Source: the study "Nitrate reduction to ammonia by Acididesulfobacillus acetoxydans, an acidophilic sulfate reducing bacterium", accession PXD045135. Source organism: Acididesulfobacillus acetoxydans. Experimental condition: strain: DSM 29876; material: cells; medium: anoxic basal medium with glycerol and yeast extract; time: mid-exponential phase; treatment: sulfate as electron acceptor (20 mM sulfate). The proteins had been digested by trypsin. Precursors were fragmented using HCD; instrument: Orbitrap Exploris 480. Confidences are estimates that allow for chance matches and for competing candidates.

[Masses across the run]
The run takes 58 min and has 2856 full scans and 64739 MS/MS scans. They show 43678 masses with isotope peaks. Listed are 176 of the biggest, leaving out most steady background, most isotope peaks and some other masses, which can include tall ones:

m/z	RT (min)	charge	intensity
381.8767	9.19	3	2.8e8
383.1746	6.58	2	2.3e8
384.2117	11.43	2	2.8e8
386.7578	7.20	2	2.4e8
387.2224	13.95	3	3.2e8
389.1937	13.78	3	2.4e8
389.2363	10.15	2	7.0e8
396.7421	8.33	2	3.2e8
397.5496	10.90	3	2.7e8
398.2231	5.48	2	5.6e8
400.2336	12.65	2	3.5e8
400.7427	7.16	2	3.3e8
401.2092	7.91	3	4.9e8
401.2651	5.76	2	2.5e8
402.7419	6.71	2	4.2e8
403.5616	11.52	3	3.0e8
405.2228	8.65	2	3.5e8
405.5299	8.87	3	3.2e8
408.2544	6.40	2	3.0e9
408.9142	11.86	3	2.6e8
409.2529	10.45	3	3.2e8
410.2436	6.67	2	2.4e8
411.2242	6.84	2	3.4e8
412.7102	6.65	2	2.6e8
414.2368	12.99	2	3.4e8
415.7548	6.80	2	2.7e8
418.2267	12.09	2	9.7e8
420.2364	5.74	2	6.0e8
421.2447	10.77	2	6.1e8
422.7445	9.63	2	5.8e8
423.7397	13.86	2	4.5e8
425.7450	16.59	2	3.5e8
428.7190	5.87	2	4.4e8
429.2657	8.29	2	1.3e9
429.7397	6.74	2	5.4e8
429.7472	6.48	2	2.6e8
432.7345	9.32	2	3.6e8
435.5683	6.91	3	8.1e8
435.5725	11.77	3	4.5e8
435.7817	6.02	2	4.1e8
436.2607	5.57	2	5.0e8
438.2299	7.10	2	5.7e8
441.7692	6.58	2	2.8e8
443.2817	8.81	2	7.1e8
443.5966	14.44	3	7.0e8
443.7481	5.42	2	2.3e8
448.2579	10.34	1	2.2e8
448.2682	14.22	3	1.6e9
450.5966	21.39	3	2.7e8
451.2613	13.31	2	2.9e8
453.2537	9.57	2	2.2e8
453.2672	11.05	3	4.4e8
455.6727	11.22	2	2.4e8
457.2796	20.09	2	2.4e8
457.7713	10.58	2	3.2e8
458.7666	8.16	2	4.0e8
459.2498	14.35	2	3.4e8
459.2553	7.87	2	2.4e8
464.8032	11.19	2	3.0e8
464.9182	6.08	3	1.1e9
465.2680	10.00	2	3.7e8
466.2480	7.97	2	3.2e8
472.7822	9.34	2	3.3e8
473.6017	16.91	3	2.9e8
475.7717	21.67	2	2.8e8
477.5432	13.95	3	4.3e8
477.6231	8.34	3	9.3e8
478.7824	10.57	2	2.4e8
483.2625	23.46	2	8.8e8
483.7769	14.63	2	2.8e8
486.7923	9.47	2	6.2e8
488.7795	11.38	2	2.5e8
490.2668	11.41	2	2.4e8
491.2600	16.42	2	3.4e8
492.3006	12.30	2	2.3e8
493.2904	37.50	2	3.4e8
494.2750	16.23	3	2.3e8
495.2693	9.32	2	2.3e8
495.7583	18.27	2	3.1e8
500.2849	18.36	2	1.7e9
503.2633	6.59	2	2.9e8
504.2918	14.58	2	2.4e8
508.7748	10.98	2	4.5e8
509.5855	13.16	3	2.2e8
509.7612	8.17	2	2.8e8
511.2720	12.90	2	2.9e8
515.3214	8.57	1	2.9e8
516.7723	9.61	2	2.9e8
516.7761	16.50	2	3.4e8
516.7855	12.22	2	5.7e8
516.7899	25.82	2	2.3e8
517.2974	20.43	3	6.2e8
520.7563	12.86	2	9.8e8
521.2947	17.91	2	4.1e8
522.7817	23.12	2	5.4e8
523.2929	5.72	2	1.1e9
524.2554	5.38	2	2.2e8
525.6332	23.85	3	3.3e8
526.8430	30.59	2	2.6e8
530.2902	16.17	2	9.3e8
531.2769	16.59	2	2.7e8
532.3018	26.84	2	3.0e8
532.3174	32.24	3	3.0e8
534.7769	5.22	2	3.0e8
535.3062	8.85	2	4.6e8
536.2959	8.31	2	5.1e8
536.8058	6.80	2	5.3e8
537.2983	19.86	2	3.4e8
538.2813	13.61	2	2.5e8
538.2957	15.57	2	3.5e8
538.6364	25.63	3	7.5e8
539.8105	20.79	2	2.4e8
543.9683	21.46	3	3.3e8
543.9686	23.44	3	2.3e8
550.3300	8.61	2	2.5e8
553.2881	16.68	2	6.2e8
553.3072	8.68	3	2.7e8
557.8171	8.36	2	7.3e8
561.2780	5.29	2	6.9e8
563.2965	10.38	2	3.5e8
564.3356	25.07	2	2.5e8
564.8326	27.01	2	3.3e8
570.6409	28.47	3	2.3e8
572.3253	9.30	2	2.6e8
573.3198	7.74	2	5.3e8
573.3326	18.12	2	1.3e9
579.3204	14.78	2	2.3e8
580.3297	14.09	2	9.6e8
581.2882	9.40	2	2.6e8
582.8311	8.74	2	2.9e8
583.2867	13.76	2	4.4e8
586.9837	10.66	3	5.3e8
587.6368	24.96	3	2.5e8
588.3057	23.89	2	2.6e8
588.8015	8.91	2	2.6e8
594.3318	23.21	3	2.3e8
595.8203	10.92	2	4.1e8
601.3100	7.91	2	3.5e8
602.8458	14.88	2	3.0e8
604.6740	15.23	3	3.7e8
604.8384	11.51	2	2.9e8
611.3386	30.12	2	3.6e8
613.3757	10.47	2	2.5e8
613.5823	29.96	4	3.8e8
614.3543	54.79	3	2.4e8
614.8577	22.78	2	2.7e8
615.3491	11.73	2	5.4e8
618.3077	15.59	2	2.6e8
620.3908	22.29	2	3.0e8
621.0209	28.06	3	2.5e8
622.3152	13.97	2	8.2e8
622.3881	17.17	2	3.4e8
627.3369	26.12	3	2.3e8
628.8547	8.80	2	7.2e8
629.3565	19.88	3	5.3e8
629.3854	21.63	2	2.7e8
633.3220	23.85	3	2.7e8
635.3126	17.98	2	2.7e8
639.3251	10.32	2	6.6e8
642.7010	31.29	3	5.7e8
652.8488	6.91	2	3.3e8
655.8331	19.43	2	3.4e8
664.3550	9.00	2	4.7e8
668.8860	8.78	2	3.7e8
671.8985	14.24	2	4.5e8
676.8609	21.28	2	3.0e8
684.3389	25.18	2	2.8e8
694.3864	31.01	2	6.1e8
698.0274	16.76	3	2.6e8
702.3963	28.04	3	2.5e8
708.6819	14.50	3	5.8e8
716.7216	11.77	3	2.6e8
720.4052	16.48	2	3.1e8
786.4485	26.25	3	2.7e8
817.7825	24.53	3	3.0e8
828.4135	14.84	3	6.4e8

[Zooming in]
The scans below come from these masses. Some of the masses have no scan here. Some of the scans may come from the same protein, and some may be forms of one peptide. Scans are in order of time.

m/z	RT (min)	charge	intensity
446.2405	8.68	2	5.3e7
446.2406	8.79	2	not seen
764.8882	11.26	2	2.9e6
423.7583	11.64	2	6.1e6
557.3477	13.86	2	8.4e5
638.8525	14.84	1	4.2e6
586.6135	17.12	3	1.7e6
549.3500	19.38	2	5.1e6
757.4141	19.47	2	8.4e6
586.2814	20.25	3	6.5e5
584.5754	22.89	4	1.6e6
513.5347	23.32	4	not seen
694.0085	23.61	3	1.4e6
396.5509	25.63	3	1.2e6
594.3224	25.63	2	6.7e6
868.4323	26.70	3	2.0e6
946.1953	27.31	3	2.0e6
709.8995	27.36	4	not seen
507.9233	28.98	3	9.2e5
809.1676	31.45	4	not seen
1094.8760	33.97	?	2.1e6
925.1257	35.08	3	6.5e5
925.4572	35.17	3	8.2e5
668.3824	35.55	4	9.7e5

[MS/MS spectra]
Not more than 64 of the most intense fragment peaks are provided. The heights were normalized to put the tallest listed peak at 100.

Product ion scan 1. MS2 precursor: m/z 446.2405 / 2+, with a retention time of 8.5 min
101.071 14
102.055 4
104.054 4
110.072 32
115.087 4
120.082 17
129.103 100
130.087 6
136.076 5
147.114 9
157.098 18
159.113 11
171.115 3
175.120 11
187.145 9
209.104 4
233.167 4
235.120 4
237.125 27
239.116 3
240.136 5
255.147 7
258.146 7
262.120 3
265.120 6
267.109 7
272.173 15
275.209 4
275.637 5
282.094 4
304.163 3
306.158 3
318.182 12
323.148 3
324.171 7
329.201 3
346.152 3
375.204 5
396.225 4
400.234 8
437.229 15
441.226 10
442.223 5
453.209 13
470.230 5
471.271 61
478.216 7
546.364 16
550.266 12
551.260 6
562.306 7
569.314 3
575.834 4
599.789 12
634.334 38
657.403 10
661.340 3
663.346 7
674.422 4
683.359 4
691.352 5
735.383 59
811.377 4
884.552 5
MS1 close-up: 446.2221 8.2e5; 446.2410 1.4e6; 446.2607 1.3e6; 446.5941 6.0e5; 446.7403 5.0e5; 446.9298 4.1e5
Rank 1: GVTYAQPR, probability 99%
Protein: Glutamate mutase epsilon subunit (glmE, A0A8S0VVH7)
Fragment ions: 101.071 is imm Q, 129.103 is a2, 136.076 is imm Y, 157.098 is b2, 175.120 is y1, 237.125 is int. TY-CO, 240.136 is b3-H2O, 255.147 is y2-NH3, 258.146 is b3, 265.120 is int. TY, 272.173 is y2, 400.234 is y3, 471.271 is y4, 634.334 is y5, 735.383 is y6

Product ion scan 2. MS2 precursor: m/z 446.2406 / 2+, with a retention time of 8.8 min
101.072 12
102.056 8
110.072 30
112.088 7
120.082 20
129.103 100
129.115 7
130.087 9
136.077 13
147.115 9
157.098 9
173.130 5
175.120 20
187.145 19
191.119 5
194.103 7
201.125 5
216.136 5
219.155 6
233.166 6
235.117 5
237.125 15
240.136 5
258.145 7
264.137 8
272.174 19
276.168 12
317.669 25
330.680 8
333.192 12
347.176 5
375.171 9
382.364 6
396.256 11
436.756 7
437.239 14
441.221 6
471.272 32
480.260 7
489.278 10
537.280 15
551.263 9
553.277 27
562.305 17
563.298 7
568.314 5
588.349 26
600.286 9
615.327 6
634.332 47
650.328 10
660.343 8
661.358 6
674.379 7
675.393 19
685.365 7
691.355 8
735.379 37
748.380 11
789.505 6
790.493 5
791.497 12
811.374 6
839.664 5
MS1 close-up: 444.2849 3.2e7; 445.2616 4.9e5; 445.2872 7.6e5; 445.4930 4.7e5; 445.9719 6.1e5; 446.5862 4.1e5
Same precursor as scan 1 and at about the same time. The peaks in common include scan 1's b2, b3, y1, y2, y4, y5 and y6.
Rank 1: GVTYAQPR, probability 98%
Protein: Glutamate mutase epsilon subunit (glmE, A0A8S0VVH7)
Fragment ions: 101.072 is imm Q, 112.088 is imm R-NH3, 129.103 is a2, 129.115 is imm R, 136.077 is imm Y, 157.098 is b2, 175.120 is y1, 240.136 is b3-H2O, 258.145 is b3, 272.174 is y2, 317.669 is y5++, 437.239 is p-H2O++, 471.272 is y4, 634.332 is y5, 735.379 is y6

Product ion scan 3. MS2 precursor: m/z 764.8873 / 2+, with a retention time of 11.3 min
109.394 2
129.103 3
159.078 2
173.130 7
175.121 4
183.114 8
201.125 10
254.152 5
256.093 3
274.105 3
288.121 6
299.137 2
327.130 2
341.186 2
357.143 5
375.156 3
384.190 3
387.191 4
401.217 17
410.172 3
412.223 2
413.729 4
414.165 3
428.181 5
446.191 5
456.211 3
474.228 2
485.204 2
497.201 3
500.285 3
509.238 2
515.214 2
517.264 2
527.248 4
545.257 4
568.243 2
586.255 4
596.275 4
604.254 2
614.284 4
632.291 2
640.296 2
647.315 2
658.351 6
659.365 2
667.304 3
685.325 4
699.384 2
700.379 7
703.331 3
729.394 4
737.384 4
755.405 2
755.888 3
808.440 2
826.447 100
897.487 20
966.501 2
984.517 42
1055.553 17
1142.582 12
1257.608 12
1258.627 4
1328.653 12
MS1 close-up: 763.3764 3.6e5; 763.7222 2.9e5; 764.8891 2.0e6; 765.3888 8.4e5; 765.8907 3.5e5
Rank 1: VTADSASAPAGTVPER, probability 99%
Protein: Transcriptional regulator PadR-like family (DEACI_0283, A0A8S0XUR5)
Fragment ions: 159.078 is int. SA, 173.130 is a2, 175.121 is y1, 183.114 is b2-H2O, 201.125 is b2, 254.152 is b3-H2O, 256.093 is int. ADS-H2O, 274.105 is int. ADS, 288.121 is int. TAD, 375.156 is int. TADS, 384.190 is y3-NH3, 387.191 is b4, 401.217 is y3, 413.729 is y8++, 456.211 is b5-H2O, 474.228 is b5, 500.285 is y4, 517.264 is a6, 527.248 is b6-H2O, 545.257 is b6, 614.284 is b7-H2O, 632.291 is b7, 658.351 is y6, 685.325 is b8-H2O, 703.331 is b8, 729.394 is y7, 755.888 is p-H2O++, 808.440 is y8-H2O, 826.447 is y8, 897.487 is y9, 966.501 is y10-H2O, 984.517 is y10, 1055.553 is y11, 1142.582 is y12, 1257.608 is y13, 1328.653 is y14

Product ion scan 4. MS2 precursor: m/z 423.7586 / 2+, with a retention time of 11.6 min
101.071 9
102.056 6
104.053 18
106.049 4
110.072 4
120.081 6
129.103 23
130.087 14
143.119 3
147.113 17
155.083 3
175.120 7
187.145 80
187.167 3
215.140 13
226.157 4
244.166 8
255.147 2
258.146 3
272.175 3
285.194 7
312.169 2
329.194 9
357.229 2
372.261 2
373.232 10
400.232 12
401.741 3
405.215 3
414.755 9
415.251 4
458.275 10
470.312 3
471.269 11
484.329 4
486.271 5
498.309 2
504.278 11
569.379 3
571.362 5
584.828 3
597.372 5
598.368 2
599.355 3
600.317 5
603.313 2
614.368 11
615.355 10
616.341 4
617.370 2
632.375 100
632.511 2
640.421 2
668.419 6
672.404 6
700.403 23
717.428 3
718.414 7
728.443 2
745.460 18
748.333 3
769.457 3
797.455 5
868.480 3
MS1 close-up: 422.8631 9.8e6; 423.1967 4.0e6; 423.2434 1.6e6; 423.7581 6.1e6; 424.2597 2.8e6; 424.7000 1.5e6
Rank 1: TLRSLEK, probability 85%; alternatively other, probability 15%
Protein: Transcriptional regulator PadR-like family (DEACI_0283, A0A8S0XUR5)
Fragment ions: 102.056 is imm E, 129.103 is y1-H2O, 130.087 is y1-NH3, 147.113 is y1, 187.145 is a2, 215.140 is b2, 258.146 is y2-H2O, 373.232 is y6++, 414.755 is p-H2O++, 458.275 is b4, 470.312 is int. LRSL, 486.271 is int. RSLE, 571.362 is b5, 614.368 is y5-H2O, 632.375 is y5, 672.404 is a6, 700.403 is b6, 745.460 is y6
Likely also present: VLREVAEAAGPR/3 at m/z 423.24, with 175.120 is y1, 272.175 is y2, 329.194 is y3, 400.232 is y4, 471.269 is y5, 498.309 is b4, 597.372 is b5, 600.317 is y6, 797.455 is b7

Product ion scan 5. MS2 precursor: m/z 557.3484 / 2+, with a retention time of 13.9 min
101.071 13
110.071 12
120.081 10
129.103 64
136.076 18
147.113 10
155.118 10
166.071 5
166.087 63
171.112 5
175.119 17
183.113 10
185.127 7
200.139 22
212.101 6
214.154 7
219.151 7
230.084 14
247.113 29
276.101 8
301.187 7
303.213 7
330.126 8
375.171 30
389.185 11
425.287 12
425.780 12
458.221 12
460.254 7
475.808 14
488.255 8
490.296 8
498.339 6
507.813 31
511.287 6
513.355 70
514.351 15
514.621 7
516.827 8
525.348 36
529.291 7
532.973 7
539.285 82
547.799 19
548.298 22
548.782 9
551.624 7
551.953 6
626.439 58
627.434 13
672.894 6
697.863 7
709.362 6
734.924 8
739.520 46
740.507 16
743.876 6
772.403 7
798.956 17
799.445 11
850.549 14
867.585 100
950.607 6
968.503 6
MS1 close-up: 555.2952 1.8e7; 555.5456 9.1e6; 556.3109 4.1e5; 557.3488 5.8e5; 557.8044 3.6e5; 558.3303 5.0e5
Rank 1: VM[+15.9949]QILPIRK, probability 99%
Protein: 4-hydroxybutyrate coenzyme A transferase (DEACI_1118, A0A8S0Y2A6)
Fragment ions: 101.071 is imm Q, 129.103 is y1-H2O, 147.113 is y1, 183.113 is b2-CH4SO, 247.113 is b2, 303.213 is y2, 375.171 is b3, 389.185 is int. M[+15.9949]QI, 425.780 is y7-NH3++, 488.255 is b4, 507.813 is y8++, 513.355 is y4, 525.348 is p-CH4SO++, 626.439 is y5, 739.520 is y6, 850.549 is y7-NH3, 867.585 is y7

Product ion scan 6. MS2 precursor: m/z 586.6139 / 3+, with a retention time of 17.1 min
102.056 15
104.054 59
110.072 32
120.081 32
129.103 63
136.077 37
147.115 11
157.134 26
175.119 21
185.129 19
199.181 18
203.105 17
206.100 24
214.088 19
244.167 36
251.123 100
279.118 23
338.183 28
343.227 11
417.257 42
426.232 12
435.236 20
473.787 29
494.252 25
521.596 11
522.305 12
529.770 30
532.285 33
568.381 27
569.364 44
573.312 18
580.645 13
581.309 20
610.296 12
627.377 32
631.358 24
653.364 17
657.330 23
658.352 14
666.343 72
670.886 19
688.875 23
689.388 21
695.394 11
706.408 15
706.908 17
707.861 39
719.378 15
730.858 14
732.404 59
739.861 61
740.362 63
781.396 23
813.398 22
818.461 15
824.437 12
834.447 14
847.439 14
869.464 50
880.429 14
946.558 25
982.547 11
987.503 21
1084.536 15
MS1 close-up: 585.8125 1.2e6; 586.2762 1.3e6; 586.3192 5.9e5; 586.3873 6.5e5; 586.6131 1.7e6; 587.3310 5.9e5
Rank 1: MFM[+15.9949]GEYLHTVDGKGR with an M+1 precursor, probability 99%
Protein: Transcriptional regulator MraZ (mraZ, A0A8S0Y078)
Fragment ions: 102.056 is imm E, 104.054 is imm M, 110.072 is imm H, 120.081 is imm F, 136.077 is imm Y, 175.119 is y1, 251.123 is a2, 279.118 is b2, 338.183 is int. HTV, 417.257 is y4, 426.232 is y8-H2O++, 435.236 is y8++, 532.285 is y5, 573.312 is y10++, 631.358 is y6, 666.343 is y12++, 707.861 is y13-CH4SO++, 730.858 is y13-H2O++, 732.404 is y7, 739.861 is y13++, 740.362 is y13++ isotope, 781.396 is y14-CH4SO++, 813.398 is y14++, 869.464 is y8, 982.547 is y9

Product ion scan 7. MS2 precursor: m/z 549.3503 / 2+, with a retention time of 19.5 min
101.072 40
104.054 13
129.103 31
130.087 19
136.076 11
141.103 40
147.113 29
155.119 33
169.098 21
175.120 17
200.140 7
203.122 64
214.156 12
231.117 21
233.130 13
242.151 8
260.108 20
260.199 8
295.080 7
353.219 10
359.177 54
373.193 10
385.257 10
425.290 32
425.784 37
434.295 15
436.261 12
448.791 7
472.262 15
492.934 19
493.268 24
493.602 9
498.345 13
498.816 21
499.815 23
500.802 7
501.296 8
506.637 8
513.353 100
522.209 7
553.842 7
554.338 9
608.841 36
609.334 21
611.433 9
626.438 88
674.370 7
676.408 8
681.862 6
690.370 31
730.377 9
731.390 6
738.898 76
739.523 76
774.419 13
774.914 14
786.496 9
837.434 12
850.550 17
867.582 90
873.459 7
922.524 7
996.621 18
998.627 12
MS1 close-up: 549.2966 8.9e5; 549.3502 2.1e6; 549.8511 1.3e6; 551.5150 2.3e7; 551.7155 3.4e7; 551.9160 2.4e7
Against scan 5, the neutral mass is about 16.00 Da lighter. Shared peaks include that scan's y1, y4, y5, y6 and y7. Moved by the same mass, divided by the ion's charge: scan 5's b2 to 231.117, b3 to 359.177, b4 to 472.262, y8++ to 499.815.
Rank 1: VMQILPIRK, probability 99%
Protein: 4-hydroxybutyrate coenzyme A transferase (DEACI_1118, A0A8S0Y2A6)
Fragment ions: 101.072 is imm Q, 104.054 is imm M, 129.103 is y1-H2O, 130.087 is y1-NH3, 147.113 is y1, 203.122 is a2, 214.156 is int. QI-CO, 231.117 is b2, 242.151 is int. QI, 260.108 is int. MQ, 359.177 is b3, 373.193 is int. MQI, 425.784 is y7-NH3++, 434.295 is y7++, 472.262 is b4, 499.815 is y8++, 513.353 is y4, 626.438 is y5, 739.523 is y6, 850.550 is y7-NH3, 867.582 is y7, 998.627 is y8

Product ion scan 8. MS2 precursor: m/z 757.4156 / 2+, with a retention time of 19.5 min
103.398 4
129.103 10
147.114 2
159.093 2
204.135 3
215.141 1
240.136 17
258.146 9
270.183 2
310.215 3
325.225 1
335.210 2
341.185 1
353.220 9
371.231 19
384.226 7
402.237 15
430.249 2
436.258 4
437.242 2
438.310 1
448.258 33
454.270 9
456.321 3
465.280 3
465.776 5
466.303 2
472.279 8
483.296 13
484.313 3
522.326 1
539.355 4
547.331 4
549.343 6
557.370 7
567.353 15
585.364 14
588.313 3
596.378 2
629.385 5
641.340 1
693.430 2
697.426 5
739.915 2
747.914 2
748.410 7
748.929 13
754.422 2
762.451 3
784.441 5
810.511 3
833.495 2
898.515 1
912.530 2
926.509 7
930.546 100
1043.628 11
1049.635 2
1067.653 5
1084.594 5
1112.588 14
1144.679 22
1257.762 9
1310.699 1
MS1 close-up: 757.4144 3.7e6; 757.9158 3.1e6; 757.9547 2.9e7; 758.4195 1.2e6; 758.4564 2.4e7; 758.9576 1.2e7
Rank 1: QRQEVLTAWPTGK, probability 90%
Protein: Glutamate mutase epsilon subunit (glmE, A0A8S0VVH7)
Fragment ions: 129.103 is y1-H2O, 147.114 is y1, 159.093 is imm W, 204.135 is y2, 384.226 is y4-H2O, 402.237 is y4, 437.242 is y8++, 588.313 is y5, 641.340 is b5, 748.410 is p-H2O++, 754.422 is b6, 898.515 is a8, 926.509 is b8, 1084.594 is a9, 1112.588 is b9, 1310.699 is b11
Likely also present: EKITIPASKVPGFK/2 at m/z 757.96, with 258.146 is b2, 371.231 is b3, 448.258 is y4, 472.279 is b4, 585.364 is b5, 762.451 is y7, 833.495 is y8, 930.546 is y9, 1043.628 is y10, 1067.653 is b10, 1144.679 is y11, 1257.762 is y12

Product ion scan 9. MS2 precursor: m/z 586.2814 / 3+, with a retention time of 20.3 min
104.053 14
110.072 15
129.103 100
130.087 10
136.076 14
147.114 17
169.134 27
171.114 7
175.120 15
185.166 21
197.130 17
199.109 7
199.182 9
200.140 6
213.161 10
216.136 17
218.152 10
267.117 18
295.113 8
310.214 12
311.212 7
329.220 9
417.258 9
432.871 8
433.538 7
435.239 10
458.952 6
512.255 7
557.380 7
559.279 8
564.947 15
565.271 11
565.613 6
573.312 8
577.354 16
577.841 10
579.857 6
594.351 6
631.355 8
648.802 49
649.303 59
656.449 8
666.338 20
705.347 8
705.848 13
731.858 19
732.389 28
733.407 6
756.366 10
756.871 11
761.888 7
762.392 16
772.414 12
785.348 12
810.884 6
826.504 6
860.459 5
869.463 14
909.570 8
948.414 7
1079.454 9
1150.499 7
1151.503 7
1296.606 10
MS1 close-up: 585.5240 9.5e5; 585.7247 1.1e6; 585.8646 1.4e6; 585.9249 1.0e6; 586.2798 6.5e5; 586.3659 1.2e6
Rank 1: M[+15.9949]FMGEYLHTVDGKGR, probability 98%
Protein: Transcriptional regulator MraZ (mraZ, A0A8S0Y078)
Fragment ions: 104.053 is imm M, 110.072 is imm H, 136.076 is imm Y, 175.120 is y1, 267.117 is a2, 295.113 is b2, 417.258 is y4, 435.239 is y8++, 564.947 is p-CH4SO+++, 573.312 is y10++, 631.355 is y6, 666.338 is y12++, 731.858 is y13++, 732.389 is y7, 869.463 is y8

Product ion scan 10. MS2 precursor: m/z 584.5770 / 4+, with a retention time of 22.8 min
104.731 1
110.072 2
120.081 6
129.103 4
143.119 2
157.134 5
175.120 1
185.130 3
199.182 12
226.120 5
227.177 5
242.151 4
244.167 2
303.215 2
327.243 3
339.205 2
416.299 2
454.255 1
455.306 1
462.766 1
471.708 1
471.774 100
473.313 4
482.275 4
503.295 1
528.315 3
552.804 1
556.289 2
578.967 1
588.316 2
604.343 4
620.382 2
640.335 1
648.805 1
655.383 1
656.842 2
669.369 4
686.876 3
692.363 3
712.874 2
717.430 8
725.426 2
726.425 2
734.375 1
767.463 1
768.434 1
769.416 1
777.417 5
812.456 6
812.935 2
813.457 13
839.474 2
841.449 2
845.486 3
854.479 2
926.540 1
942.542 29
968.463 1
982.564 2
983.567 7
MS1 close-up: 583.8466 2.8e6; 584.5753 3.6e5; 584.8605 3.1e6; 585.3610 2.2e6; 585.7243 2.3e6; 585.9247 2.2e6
Rank 1: QRAEALIGIAHPDFREDLRK, probability 90%
Protein: 4-hydroxybutyrate coenzyme A transferase (DEACI_1118, A0A8S0Y2A6)
Fragment ions: 110.072 is imm H, 120.081 is imm F, 129.103 is y1-H2O, 303.215 is y2, 416.299 is y3, 482.275 is y7++, 503.295 is b10-H2O++, 556.289 is b5, 588.316 is y9++, 656.842 is y10++, 669.369 is b6, 686.876 is b13++, 692.363 is y11++, 777.417 is y13++, 839.474 is b8
Likely also present: ALGISAEAPLPK/2 at m/z 583.85, with 185.130 is b2, 242.151 is b3, 244.167 is y2, 725.426 is y7, 812.456 is y8, 982.564 is y10

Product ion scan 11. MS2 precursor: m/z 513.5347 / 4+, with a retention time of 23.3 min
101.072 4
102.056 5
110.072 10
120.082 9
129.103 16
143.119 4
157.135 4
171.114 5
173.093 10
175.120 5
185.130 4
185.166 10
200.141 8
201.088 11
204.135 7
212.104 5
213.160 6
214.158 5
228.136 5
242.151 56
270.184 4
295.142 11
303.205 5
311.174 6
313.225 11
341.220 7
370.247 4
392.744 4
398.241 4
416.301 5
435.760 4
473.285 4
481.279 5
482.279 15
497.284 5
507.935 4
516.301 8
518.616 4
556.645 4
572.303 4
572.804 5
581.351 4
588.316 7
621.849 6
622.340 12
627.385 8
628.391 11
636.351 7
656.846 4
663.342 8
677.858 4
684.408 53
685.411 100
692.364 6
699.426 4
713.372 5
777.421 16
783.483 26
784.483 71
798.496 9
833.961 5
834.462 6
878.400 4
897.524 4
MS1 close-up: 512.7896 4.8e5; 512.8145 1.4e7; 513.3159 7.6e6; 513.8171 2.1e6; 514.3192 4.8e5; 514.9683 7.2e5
Relative to scan 10, this peptide measures about 284.17 Da lighter. Shared peaks include that scan's y3, y7++, y9++, y10++, y11++ and y13++.
Rank 1: AEALIGIAHPDFREDLRK, probability 90%
Protein: 4-hydroxybutyrate coenzyme A transferase (DEACI_1118, A0A8S0Y2A6)
Fragment ions: 102.056 is imm E, 110.072 is imm H, 120.082 is imm F, 129.103 is y1-H2O, 173.093 is a2, 200.141 is y3-NH3++, 201.088 is b2, 416.301 is y3, 482.279 is y7++, 518.616 is y13+++, 588.316 is y9++, 656.846 is y10++, 692.364 is y11++, 777.421 is y13++, 833.961 is y14++, 834.462 is y14++ isotope
Likely also present: AGIVGLPNVGK/2 at m/z 512.81, with 204.135 is y2, 242.151 is b3, 303.205 is y3, 341.220 is b4, 398.241 is b5, 627.385 is y6, 684.408 is y7, 783.483 is y8

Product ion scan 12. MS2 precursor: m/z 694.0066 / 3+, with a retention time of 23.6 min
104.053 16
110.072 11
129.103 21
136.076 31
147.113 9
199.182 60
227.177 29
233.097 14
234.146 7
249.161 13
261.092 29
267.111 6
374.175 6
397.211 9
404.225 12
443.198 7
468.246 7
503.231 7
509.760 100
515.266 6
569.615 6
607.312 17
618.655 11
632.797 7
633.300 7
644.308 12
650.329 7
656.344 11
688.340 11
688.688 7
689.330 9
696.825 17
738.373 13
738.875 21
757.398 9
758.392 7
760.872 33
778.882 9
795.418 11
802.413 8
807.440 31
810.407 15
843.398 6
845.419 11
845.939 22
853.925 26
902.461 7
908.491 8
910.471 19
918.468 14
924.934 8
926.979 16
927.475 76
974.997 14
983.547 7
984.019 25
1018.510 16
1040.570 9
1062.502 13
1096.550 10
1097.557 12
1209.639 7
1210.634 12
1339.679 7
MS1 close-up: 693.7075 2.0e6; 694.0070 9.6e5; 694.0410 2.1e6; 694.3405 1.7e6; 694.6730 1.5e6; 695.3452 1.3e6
Rank 1: MELSVKQMDPEEFGRQR, probability 99%
Protein: Glutamate mutase epsilon subunit (glmE, A0A8S0VVH7)
Fragment ions: 104.053 is imm M, 233.097 is a2, 261.092 is b2, 374.175 is b3, 443.198 is b4-H2O, 503.231 is int. KQMD, 509.760 is y8++, 569.615 is y14+++, 607.312 is y15+++, 632.797 is y10++, 633.300 is y10++ isotope, 650.329 is y16+++, 688.340 is p-NH3+++, 696.825 is y11++, 760.872 is y12++, 810.407 is y13++, 845.419 is y14-NH3++, 853.925 is y14++, 910.471 is y15++, 974.997 is y16++, 1018.510 is y8, 1062.502 is b9
Likely also present: ILYTLHELGMTPNKAYSK/3 at m/z 693.71, with 147.113 is y1, 227.177 is b2, 234.146 is y2, 397.211 is y3, 468.246 is y4, 807.440 is y7, 908.491 is y8, 1096.550 is y10, 1209.639 is y11

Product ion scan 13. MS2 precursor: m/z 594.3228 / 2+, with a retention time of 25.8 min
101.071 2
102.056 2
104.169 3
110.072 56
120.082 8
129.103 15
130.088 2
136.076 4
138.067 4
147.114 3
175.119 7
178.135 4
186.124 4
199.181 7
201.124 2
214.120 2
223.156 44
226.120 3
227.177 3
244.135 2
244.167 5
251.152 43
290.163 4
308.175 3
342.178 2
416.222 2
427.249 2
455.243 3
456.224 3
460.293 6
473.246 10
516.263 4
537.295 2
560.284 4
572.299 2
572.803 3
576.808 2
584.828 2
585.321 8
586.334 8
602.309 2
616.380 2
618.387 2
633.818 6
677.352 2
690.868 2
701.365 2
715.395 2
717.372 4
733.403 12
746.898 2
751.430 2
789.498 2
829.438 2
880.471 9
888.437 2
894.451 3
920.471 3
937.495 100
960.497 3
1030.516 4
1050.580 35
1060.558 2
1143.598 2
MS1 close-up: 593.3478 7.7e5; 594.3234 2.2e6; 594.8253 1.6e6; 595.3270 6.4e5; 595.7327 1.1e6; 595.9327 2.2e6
Rank 1: HLGFFLGGPSR, probability 99%
Protein: 4-hydroxybutyrate coenzyme A transferase (DEACI_1118, A0A8S0Y2A6)
Fragment ions: 110.072 is imm H, 120.082 is imm F, 175.119 is y1, 223.156 is a2, 251.152 is b2, 290.163 is b3-H2O, 308.175 is b3, 342.178 is y3-NH3, 416.222 is y4, 427.249 is a4, 455.243 is b4, 456.224 is y5-NH3, 473.246 is y5, 585.321 is p-H2O++, 586.334 is y6, 602.309 is b5, 715.395 is b6, 733.403 is y7, 829.438 is b8, 880.471 is y8, 920.471 is y9-NH3, 937.495 is y9, 1050.580 is y10

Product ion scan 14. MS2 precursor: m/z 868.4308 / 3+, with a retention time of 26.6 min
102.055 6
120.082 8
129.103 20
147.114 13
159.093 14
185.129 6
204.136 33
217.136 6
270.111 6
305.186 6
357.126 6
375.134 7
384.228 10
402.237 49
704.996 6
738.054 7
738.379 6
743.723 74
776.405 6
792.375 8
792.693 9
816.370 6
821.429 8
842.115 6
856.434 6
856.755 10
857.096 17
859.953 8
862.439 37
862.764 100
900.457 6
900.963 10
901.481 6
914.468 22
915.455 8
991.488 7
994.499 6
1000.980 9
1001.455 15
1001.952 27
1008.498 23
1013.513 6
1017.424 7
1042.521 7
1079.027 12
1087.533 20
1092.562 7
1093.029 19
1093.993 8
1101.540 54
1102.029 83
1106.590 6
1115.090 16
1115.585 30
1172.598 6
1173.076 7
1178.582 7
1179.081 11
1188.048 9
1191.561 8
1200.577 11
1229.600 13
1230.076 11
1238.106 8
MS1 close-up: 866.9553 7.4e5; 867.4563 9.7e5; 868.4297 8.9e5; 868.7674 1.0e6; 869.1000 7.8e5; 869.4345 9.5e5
Against scan 8, the neutral mass is about 1089.45 Da heavier. Shared peaks include that scan's y1, y2 and y4.
Rank 1: QMDPEEFGRQRQEVLTAWPTGK, probability 90%
Protein: Glutamate mutase epsilon subunit (glmE, A0A8S0VVH7)
Fragment ions: 102.055 is imm E, 120.082 is imm F, 129.103 is y1-H2O, 147.114 is y1, 159.093 is imm W, 204.136 is y2, 305.186 is y3, 357.126 is b3-H2O, 375.134 is b3, 384.228 is y4-H2O, 402.237 is y4, 743.723 is y19+++, 816.370 is b13++, 862.439 is p-H2O+++, 862.764 is p-NH3+++, 1008.498 is b17++, 1093.029 is b18-NH3++, 1101.540 is b18++, 1106.590 is y19-NH3++, 1115.090 is y19++, 1115.585 is y19++ isotope, 1172.598 is y20++, 1191.561 is b20-H2O++, 1200.577 is b20++, 1229.600 is y21-NH3++, 1238.106 is y21++

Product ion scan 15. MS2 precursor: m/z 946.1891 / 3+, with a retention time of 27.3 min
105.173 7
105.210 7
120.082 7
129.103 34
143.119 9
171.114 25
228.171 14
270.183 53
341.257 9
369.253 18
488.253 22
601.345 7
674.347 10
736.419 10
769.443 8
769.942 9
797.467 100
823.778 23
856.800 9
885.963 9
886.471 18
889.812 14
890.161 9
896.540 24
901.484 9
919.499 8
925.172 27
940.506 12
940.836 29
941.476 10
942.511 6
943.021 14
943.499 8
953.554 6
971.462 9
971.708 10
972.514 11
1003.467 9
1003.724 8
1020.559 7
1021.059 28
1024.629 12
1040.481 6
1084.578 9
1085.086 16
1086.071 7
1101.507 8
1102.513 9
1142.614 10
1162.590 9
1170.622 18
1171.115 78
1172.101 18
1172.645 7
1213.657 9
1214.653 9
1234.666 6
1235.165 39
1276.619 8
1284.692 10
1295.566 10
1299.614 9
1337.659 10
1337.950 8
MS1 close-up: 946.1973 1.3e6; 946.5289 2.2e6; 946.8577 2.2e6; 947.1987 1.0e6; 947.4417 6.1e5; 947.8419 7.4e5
Rank 1: AVVVKGDGAGVLGQDANNFKVPVINAAGR, probability 90%
Protein: YkuS family protein (DEACI_1930, A0A8S0XBI4)
Fragment ions: 120.082 is imm F, 143.119 is a2, 171.114 is b2, 270.183 is b3, 341.257 is a4, 369.253 is b4, 488.253 is y5, 601.345 is y6, 797.467 is b9, 885.963 is y17++, 886.471 is y17++ isotope, 896.540 is y9, 940.506 is p-NH3+++, 940.836 is p-NH3+++ isotope, 942.511 is y18++, 953.554 is b11, 1020.559 is b21++, 1024.629 is y10, 1084.578 is y22++, 1085.086 is y22++ isotope, 1170.622 is y24++, 1234.666 is y25++

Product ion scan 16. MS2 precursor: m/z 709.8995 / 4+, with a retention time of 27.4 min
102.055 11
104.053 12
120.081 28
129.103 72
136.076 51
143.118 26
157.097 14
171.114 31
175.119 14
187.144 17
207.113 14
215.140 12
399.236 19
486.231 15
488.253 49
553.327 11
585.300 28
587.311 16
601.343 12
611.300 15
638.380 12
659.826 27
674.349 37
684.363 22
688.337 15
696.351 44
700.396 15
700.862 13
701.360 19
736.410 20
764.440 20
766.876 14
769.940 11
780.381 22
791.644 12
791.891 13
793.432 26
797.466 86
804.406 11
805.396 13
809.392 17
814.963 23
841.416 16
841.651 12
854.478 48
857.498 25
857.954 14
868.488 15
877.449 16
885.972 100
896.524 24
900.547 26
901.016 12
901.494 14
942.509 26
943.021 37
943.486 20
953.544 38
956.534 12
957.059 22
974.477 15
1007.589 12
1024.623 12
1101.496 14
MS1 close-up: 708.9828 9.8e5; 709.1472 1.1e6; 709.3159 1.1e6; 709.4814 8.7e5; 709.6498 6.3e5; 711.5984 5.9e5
The same neutral mass as scan 15, in a different charge state and at about the same time. The peaks in common include scan 15's b9, b11, y5, y6, y9, y10, y17++ and y18++.
Rank 1: AVVVKGDGAGVLGQDANNFKVPVINAAGR, probability 90%
Protein: YkuS family protein (DEACI_1930, A0A8S0XBI4)
Fragment ions: 120.081 is imm F, 143.118 is a2, 171.114 is b2, 175.119 is y1, 399.236 is b9++, 488.253 is y5, 553.327 is b13-H2O++, 601.343 is y6, 700.396 is y7, 793.432 is y15++, 797.466 is b9, 854.478 is b10, 877.449 is y17-NH3++, 885.972 is y17++, 896.524 is y9, 942.509 is y18++, 953.544 is b11, 1007.589 is y10-NH3, 1024.623 is y10

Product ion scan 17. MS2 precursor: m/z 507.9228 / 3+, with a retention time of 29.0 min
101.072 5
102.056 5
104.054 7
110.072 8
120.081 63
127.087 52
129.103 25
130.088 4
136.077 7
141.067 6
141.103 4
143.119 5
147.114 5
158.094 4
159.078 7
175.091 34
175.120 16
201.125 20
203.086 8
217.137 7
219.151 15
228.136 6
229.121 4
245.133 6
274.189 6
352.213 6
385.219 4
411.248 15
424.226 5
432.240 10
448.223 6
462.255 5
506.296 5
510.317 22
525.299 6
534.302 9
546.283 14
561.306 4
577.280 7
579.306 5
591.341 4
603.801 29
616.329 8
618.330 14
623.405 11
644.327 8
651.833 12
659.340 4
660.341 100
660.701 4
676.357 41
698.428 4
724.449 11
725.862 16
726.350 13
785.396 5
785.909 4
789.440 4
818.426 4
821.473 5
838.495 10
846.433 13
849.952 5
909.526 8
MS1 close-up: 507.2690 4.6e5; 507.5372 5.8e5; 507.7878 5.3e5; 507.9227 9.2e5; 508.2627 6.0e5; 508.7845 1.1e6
Rank 1: AMIDRMQPFWAR, probability 99%
Protein: Multimeric flavodoxin WrbA (DEACI_2488, A0A8S0W8F9)
Fragment ions: 101.072 is imm Q, 104.054 is imm M, 120.081 is imm F, 158.094 is y1-NH3, 175.091 is a2, 175.120 is y1, 201.125 is int. ID-CO, 203.086 is b2, 217.137 is int. MI-CO, 229.121 is int. ID, 245.133 is int. MI, 385.219 is int. IDR, 432.240 is y3, 546.283 is y8++, 579.306 is y4, 603.801 is y9++, 651.833 is y10-NH3++, 660.341 is y10++, 676.357 is y5, 725.862 is y11++

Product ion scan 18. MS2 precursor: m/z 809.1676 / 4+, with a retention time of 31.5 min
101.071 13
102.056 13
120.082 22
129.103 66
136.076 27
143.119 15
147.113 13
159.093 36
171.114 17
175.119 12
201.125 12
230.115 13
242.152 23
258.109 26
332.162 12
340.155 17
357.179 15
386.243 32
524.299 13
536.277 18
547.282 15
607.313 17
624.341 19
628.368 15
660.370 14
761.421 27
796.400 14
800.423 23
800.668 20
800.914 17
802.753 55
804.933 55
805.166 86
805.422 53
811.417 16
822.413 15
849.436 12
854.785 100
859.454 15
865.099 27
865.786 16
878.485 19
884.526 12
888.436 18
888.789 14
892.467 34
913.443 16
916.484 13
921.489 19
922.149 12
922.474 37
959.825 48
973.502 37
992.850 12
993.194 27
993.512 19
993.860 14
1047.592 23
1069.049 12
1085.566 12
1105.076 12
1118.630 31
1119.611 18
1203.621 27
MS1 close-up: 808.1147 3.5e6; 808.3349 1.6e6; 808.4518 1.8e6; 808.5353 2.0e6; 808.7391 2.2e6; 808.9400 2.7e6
Rank 1: QEVLTAWPTGKEVDFDEAVAYQKELPAAK, probability 90%
Protein: Glutamate mutase epsilon subunit (glmE, A0A8S0VVH7)
Fragment ions: 101.071 is a1, 102.056 is imm E, 120.082 is imm F, 129.103 is y1-H2O, 136.076 is imm Y, 147.113 is y1, 159.093 is imm W, 201.125 is y2-NH3, 230.115 is a2, 242.152 is int. AVA, 258.109 is b2, 340.155 is b3-NH3, 357.179 is b3, 386.243 is y4, 524.299 is y9++, 624.341 is b6-H2O, 628.368 is y6, 802.753 is y22+++, 811.417 is b7-NH3, 884.526 is y8, 922.149 is y25+++, 959.825 is y26+++, 992.850 is y27+++, 1047.592 is y9, 1118.630 is y10, 1203.621 is y22++

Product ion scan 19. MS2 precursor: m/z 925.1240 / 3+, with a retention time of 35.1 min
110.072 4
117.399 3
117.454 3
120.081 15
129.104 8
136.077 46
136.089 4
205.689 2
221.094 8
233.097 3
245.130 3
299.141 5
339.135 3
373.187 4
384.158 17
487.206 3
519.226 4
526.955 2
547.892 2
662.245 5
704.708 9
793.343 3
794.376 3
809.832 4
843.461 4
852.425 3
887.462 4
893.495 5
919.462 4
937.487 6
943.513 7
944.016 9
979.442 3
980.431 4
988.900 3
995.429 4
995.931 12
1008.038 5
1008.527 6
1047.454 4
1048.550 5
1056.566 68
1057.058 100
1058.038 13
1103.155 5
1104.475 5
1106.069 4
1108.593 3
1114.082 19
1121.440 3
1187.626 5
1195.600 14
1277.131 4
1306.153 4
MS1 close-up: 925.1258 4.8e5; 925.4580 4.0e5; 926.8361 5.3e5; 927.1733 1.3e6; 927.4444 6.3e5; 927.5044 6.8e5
Rank 1: YGYYDPETVENVRHLGFFLGGPSR, probability 90%
Protein: 4-hydroxybutyrate coenzyme A transferase (DEACI_1118, A0A8S0Y2A6)
Fragment ions: 110.072 is imm H, 120.081 is imm F, 136.077 is imm Y, 221.094 is b2, 245.130 is y2-NH3, 384.158 is b3, 662.245 is b5, 843.461 is y15++, 919.462 is y9-H2O, 937.487 is y9, 943.513 is y17++, 944.016 is y17++ isotope, 1008.038 is y18++, 1056.566 is y19++, 1057.058 is y19++ isotope, 1114.082 is y20++, 1187.626 is y11, 1195.600 is y21++, 1277.131 is y22++

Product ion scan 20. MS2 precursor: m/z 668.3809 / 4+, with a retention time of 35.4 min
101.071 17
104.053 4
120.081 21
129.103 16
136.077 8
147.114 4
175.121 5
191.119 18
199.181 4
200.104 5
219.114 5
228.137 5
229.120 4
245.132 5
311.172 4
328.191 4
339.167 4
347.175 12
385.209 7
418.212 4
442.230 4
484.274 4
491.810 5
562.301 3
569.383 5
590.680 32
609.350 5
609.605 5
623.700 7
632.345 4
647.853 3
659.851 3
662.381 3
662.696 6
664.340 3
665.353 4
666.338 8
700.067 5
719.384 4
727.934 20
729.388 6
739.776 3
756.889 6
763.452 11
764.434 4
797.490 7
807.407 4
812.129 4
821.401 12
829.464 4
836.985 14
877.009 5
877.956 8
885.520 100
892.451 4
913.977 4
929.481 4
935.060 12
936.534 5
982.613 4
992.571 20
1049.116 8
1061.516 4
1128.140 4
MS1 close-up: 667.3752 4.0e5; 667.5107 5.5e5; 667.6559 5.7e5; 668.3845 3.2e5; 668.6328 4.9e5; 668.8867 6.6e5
Rank 1: AFQAGVIDVPFAPSRFNVGKILPAR, probability 99%
Protein: Glutamate mutase epsilon subunit (glmE, A0A8S0VVH7)
Fragment ions: 101.071 is imm Q, 120.081 is imm F, 175.121 is y1, 191.119 is a2, 200.104 is int. QA, 219.114 is b2, 228.137 is int. AGV, 229.120 is int. ID, 245.132 is int. PF, 328.191 is int. VID, 347.175 is b3, 385.209 is int. GVID, 418.212 is b4, 569.383 is y5, 590.680 is y16+++, 623.700 is y17+++, 727.934 is y13++, 763.452 is y14++, 836.985 is y15++, 877.009 is y16-NH3++, 885.520 is y16++, 935.060 is y17++, 992.571 is y18++, 1049.116 is y19++

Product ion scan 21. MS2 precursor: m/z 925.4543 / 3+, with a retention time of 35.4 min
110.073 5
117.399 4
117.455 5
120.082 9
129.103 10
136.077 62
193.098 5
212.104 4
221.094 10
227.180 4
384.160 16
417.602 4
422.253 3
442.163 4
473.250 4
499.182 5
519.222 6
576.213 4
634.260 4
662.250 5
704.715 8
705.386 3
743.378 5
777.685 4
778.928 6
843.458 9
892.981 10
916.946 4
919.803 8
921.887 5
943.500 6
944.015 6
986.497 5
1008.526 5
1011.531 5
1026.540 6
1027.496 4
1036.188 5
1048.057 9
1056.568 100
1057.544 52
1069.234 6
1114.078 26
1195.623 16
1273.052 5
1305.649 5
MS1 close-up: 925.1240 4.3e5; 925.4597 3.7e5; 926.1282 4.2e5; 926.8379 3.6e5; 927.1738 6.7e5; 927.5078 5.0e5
Rank 1: YGYYDPETVENVRHLGFFLGGPSR with an M+1 precursor, probability 90%
Protein: 4-hydroxybutyrate coenzyme A transferase (DEACI_1118, A0A8S0Y2A6)
Fragment ions: 110.073 is imm H, 120.082 is imm F, 136.077 is imm Y, 193.098 is a2, 212.104 is int. GGP, 221.094 is b2, 384.160 is b3, 442.163 is int. YYD, 473.250 is y5, 499.182 is int. GYYD, 662.250 is b5, 778.928 is y14++, 843.458 is y15++, 892.981 is y16++, 943.500 is y17++, 1048.057 is y19-NH3++, 1056.568 is y19++, 1114.078 is y20++, 1195.623 is y21++, 1305.649 is y23++

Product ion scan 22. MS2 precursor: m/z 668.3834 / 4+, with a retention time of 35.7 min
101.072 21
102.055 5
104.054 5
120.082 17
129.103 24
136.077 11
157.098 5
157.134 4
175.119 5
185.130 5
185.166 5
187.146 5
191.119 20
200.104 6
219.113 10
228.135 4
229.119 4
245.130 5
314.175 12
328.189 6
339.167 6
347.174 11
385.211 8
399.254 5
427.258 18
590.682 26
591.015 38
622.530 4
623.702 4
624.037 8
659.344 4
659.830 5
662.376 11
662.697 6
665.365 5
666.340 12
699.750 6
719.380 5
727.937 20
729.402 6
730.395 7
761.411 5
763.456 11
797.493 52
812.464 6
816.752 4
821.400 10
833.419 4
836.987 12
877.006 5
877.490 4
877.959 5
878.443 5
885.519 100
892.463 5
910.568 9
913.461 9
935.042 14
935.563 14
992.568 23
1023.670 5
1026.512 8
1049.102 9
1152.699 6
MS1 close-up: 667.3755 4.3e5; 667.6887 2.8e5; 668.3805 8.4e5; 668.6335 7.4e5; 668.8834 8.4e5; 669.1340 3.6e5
The same precursor as scan 20 and at about the same time. The peaks in common include that scan's y14++, y15++, y16++, y16+++, y17++, y17+++, y18++ and y19++.
Rank 1: AFQAGVIDVPFAPSRFNVGKILPAR, probability 90%
Protein: Glutamate mutase epsilon subunit (glmE, A0A8S0VVH7)
Fragment ions: 101.072 is imm Q, 120.082 is imm F, 129.103 is int. GV-CO, 157.098 is int. GV, 175.119 is y1, 191.119 is a2, 200.104 is int. QA, 219.113 is b2, 228.135 is int. AGV, 229.119 is int. ID, 245.130 is int. PF, 328.189 is int. VID, 347.174 is b3, 385.211 is int. GVID, 427.258 is int. VIDV, 590.682 is y16+++, 591.015 is y16+++ isotope, 623.702 is y17+++, 624.037 is y17+++ isotope, 699.750 is y19+++, 727.937 is y13++, 763.456 is y14++, 836.987 is y15++, 877.006 is y16-NH3++, 885.519 is y16++, 935.042 is y17++, 992.568 is y18++, 1049.102 is y19++

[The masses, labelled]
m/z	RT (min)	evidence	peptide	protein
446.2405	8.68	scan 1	GVTYAQPR	glmE
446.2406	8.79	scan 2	GVTYAQPR	glmE
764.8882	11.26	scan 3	VTADSASAPAGTVPER	Transcriptional regulator PadR-like family (A0A8S0XUR5)
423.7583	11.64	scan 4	TLRSLEK	Transcriptional regulator PadR-like family (A0A8S0XUR5)
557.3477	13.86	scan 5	VM[+15.9949]QILPIRK	4-hydroxybutyrate coenzyme A transferase (A0A8S0Y2A6)
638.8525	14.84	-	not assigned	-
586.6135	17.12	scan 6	MFM[+15.9949]GEYLHTVDGKGR with an M+1 precursor	mraZ
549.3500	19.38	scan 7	VMQILPIRK	4-hydroxybutyrate coenzyme A transferase (A0A8S0Y2A6)
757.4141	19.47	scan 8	QRQEVLTAWPTGK	glmE
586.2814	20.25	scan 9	M[+15.9949]FMGEYLHTVDGKGR	mraZ
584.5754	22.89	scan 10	QRAEALIGIAHPDFREDLRK	4-hydroxybutyrate coenzyme A transferase (A0A8S0Y2A6)
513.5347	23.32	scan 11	AEALIGIAHPDFREDLRK	4-hydroxybutyrate coenzyme A transferase (A0A8S0Y2A6)
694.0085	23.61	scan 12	MELSVKQMDPEEFGRQR	glmE
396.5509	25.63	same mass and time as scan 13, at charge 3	HLGFFLGGPSR	4-hydroxybutyrate coenzyme A transferase (A0A8S0Y2A6)
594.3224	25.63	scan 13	HLGFFLGGPSR	4-hydroxybutyrate coenzyme A transferase (A0A8S0Y2A6)
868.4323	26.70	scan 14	QMDPEEFGRQRQEVLTAWPTGK	glmE
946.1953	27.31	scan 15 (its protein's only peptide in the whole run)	AVVVKGDGAGVLGQDANNFKVPVINAAGR	YkuS family protein (A0A8S0XBI4) (rests on one peptide)
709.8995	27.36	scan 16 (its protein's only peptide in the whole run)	AVVVKGDGAGVLGQDANNFKVPVINAAGR	YkuS family protein (A0A8S0XBI4) (rests on one peptide)
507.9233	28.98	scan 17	AMIDRMQPFWAR	Multimeric flavodoxin WrbA (A0A8S0W8F9)
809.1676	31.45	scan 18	QEVLTAWPTGKEVDFDEAVAYQKELPAAK	glmE
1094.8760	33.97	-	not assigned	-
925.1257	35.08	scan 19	YGYYDPETVENVRHLGFFLGGPSR	4-hydroxybutyrate coenzyme A transferase (A0A8S0Y2A6)
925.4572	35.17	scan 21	YGYYDPETVENVRHLGFFLGGPSR with an M+1 precursor	4-hydroxybutyrate coenzyme A transferase (A0A8S0Y2A6)
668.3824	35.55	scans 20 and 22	AFQAGVIDVPFAPSRFNVGKILPAR	glmE

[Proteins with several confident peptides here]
- Scans 1, 2, 8, 12, 14, 18, 20 and 22: 6 peptides of Glutamate mutase epsilon subunit (glmE, A0A8S0VVH7). These scans cover residues 1-46, 59-66 and 398-422 of its 484 residues.
- Scans 3 and 4: 2 peptides of Transcriptional regulator PadR-like family (DEACI_0283, A0A8S0XUR5). These scans cover residues 50-56 and 117-132 of its 207 residues.
- Scans 5, 7, 10, 11, 13, 19 and 21: 5 peptides of 4-hydroxybutyrate coenzyme A transferase (DEACI_1118, A0A8S0Y2A6). These scans cover residues 56-88 and 405-424 of its 432 residues.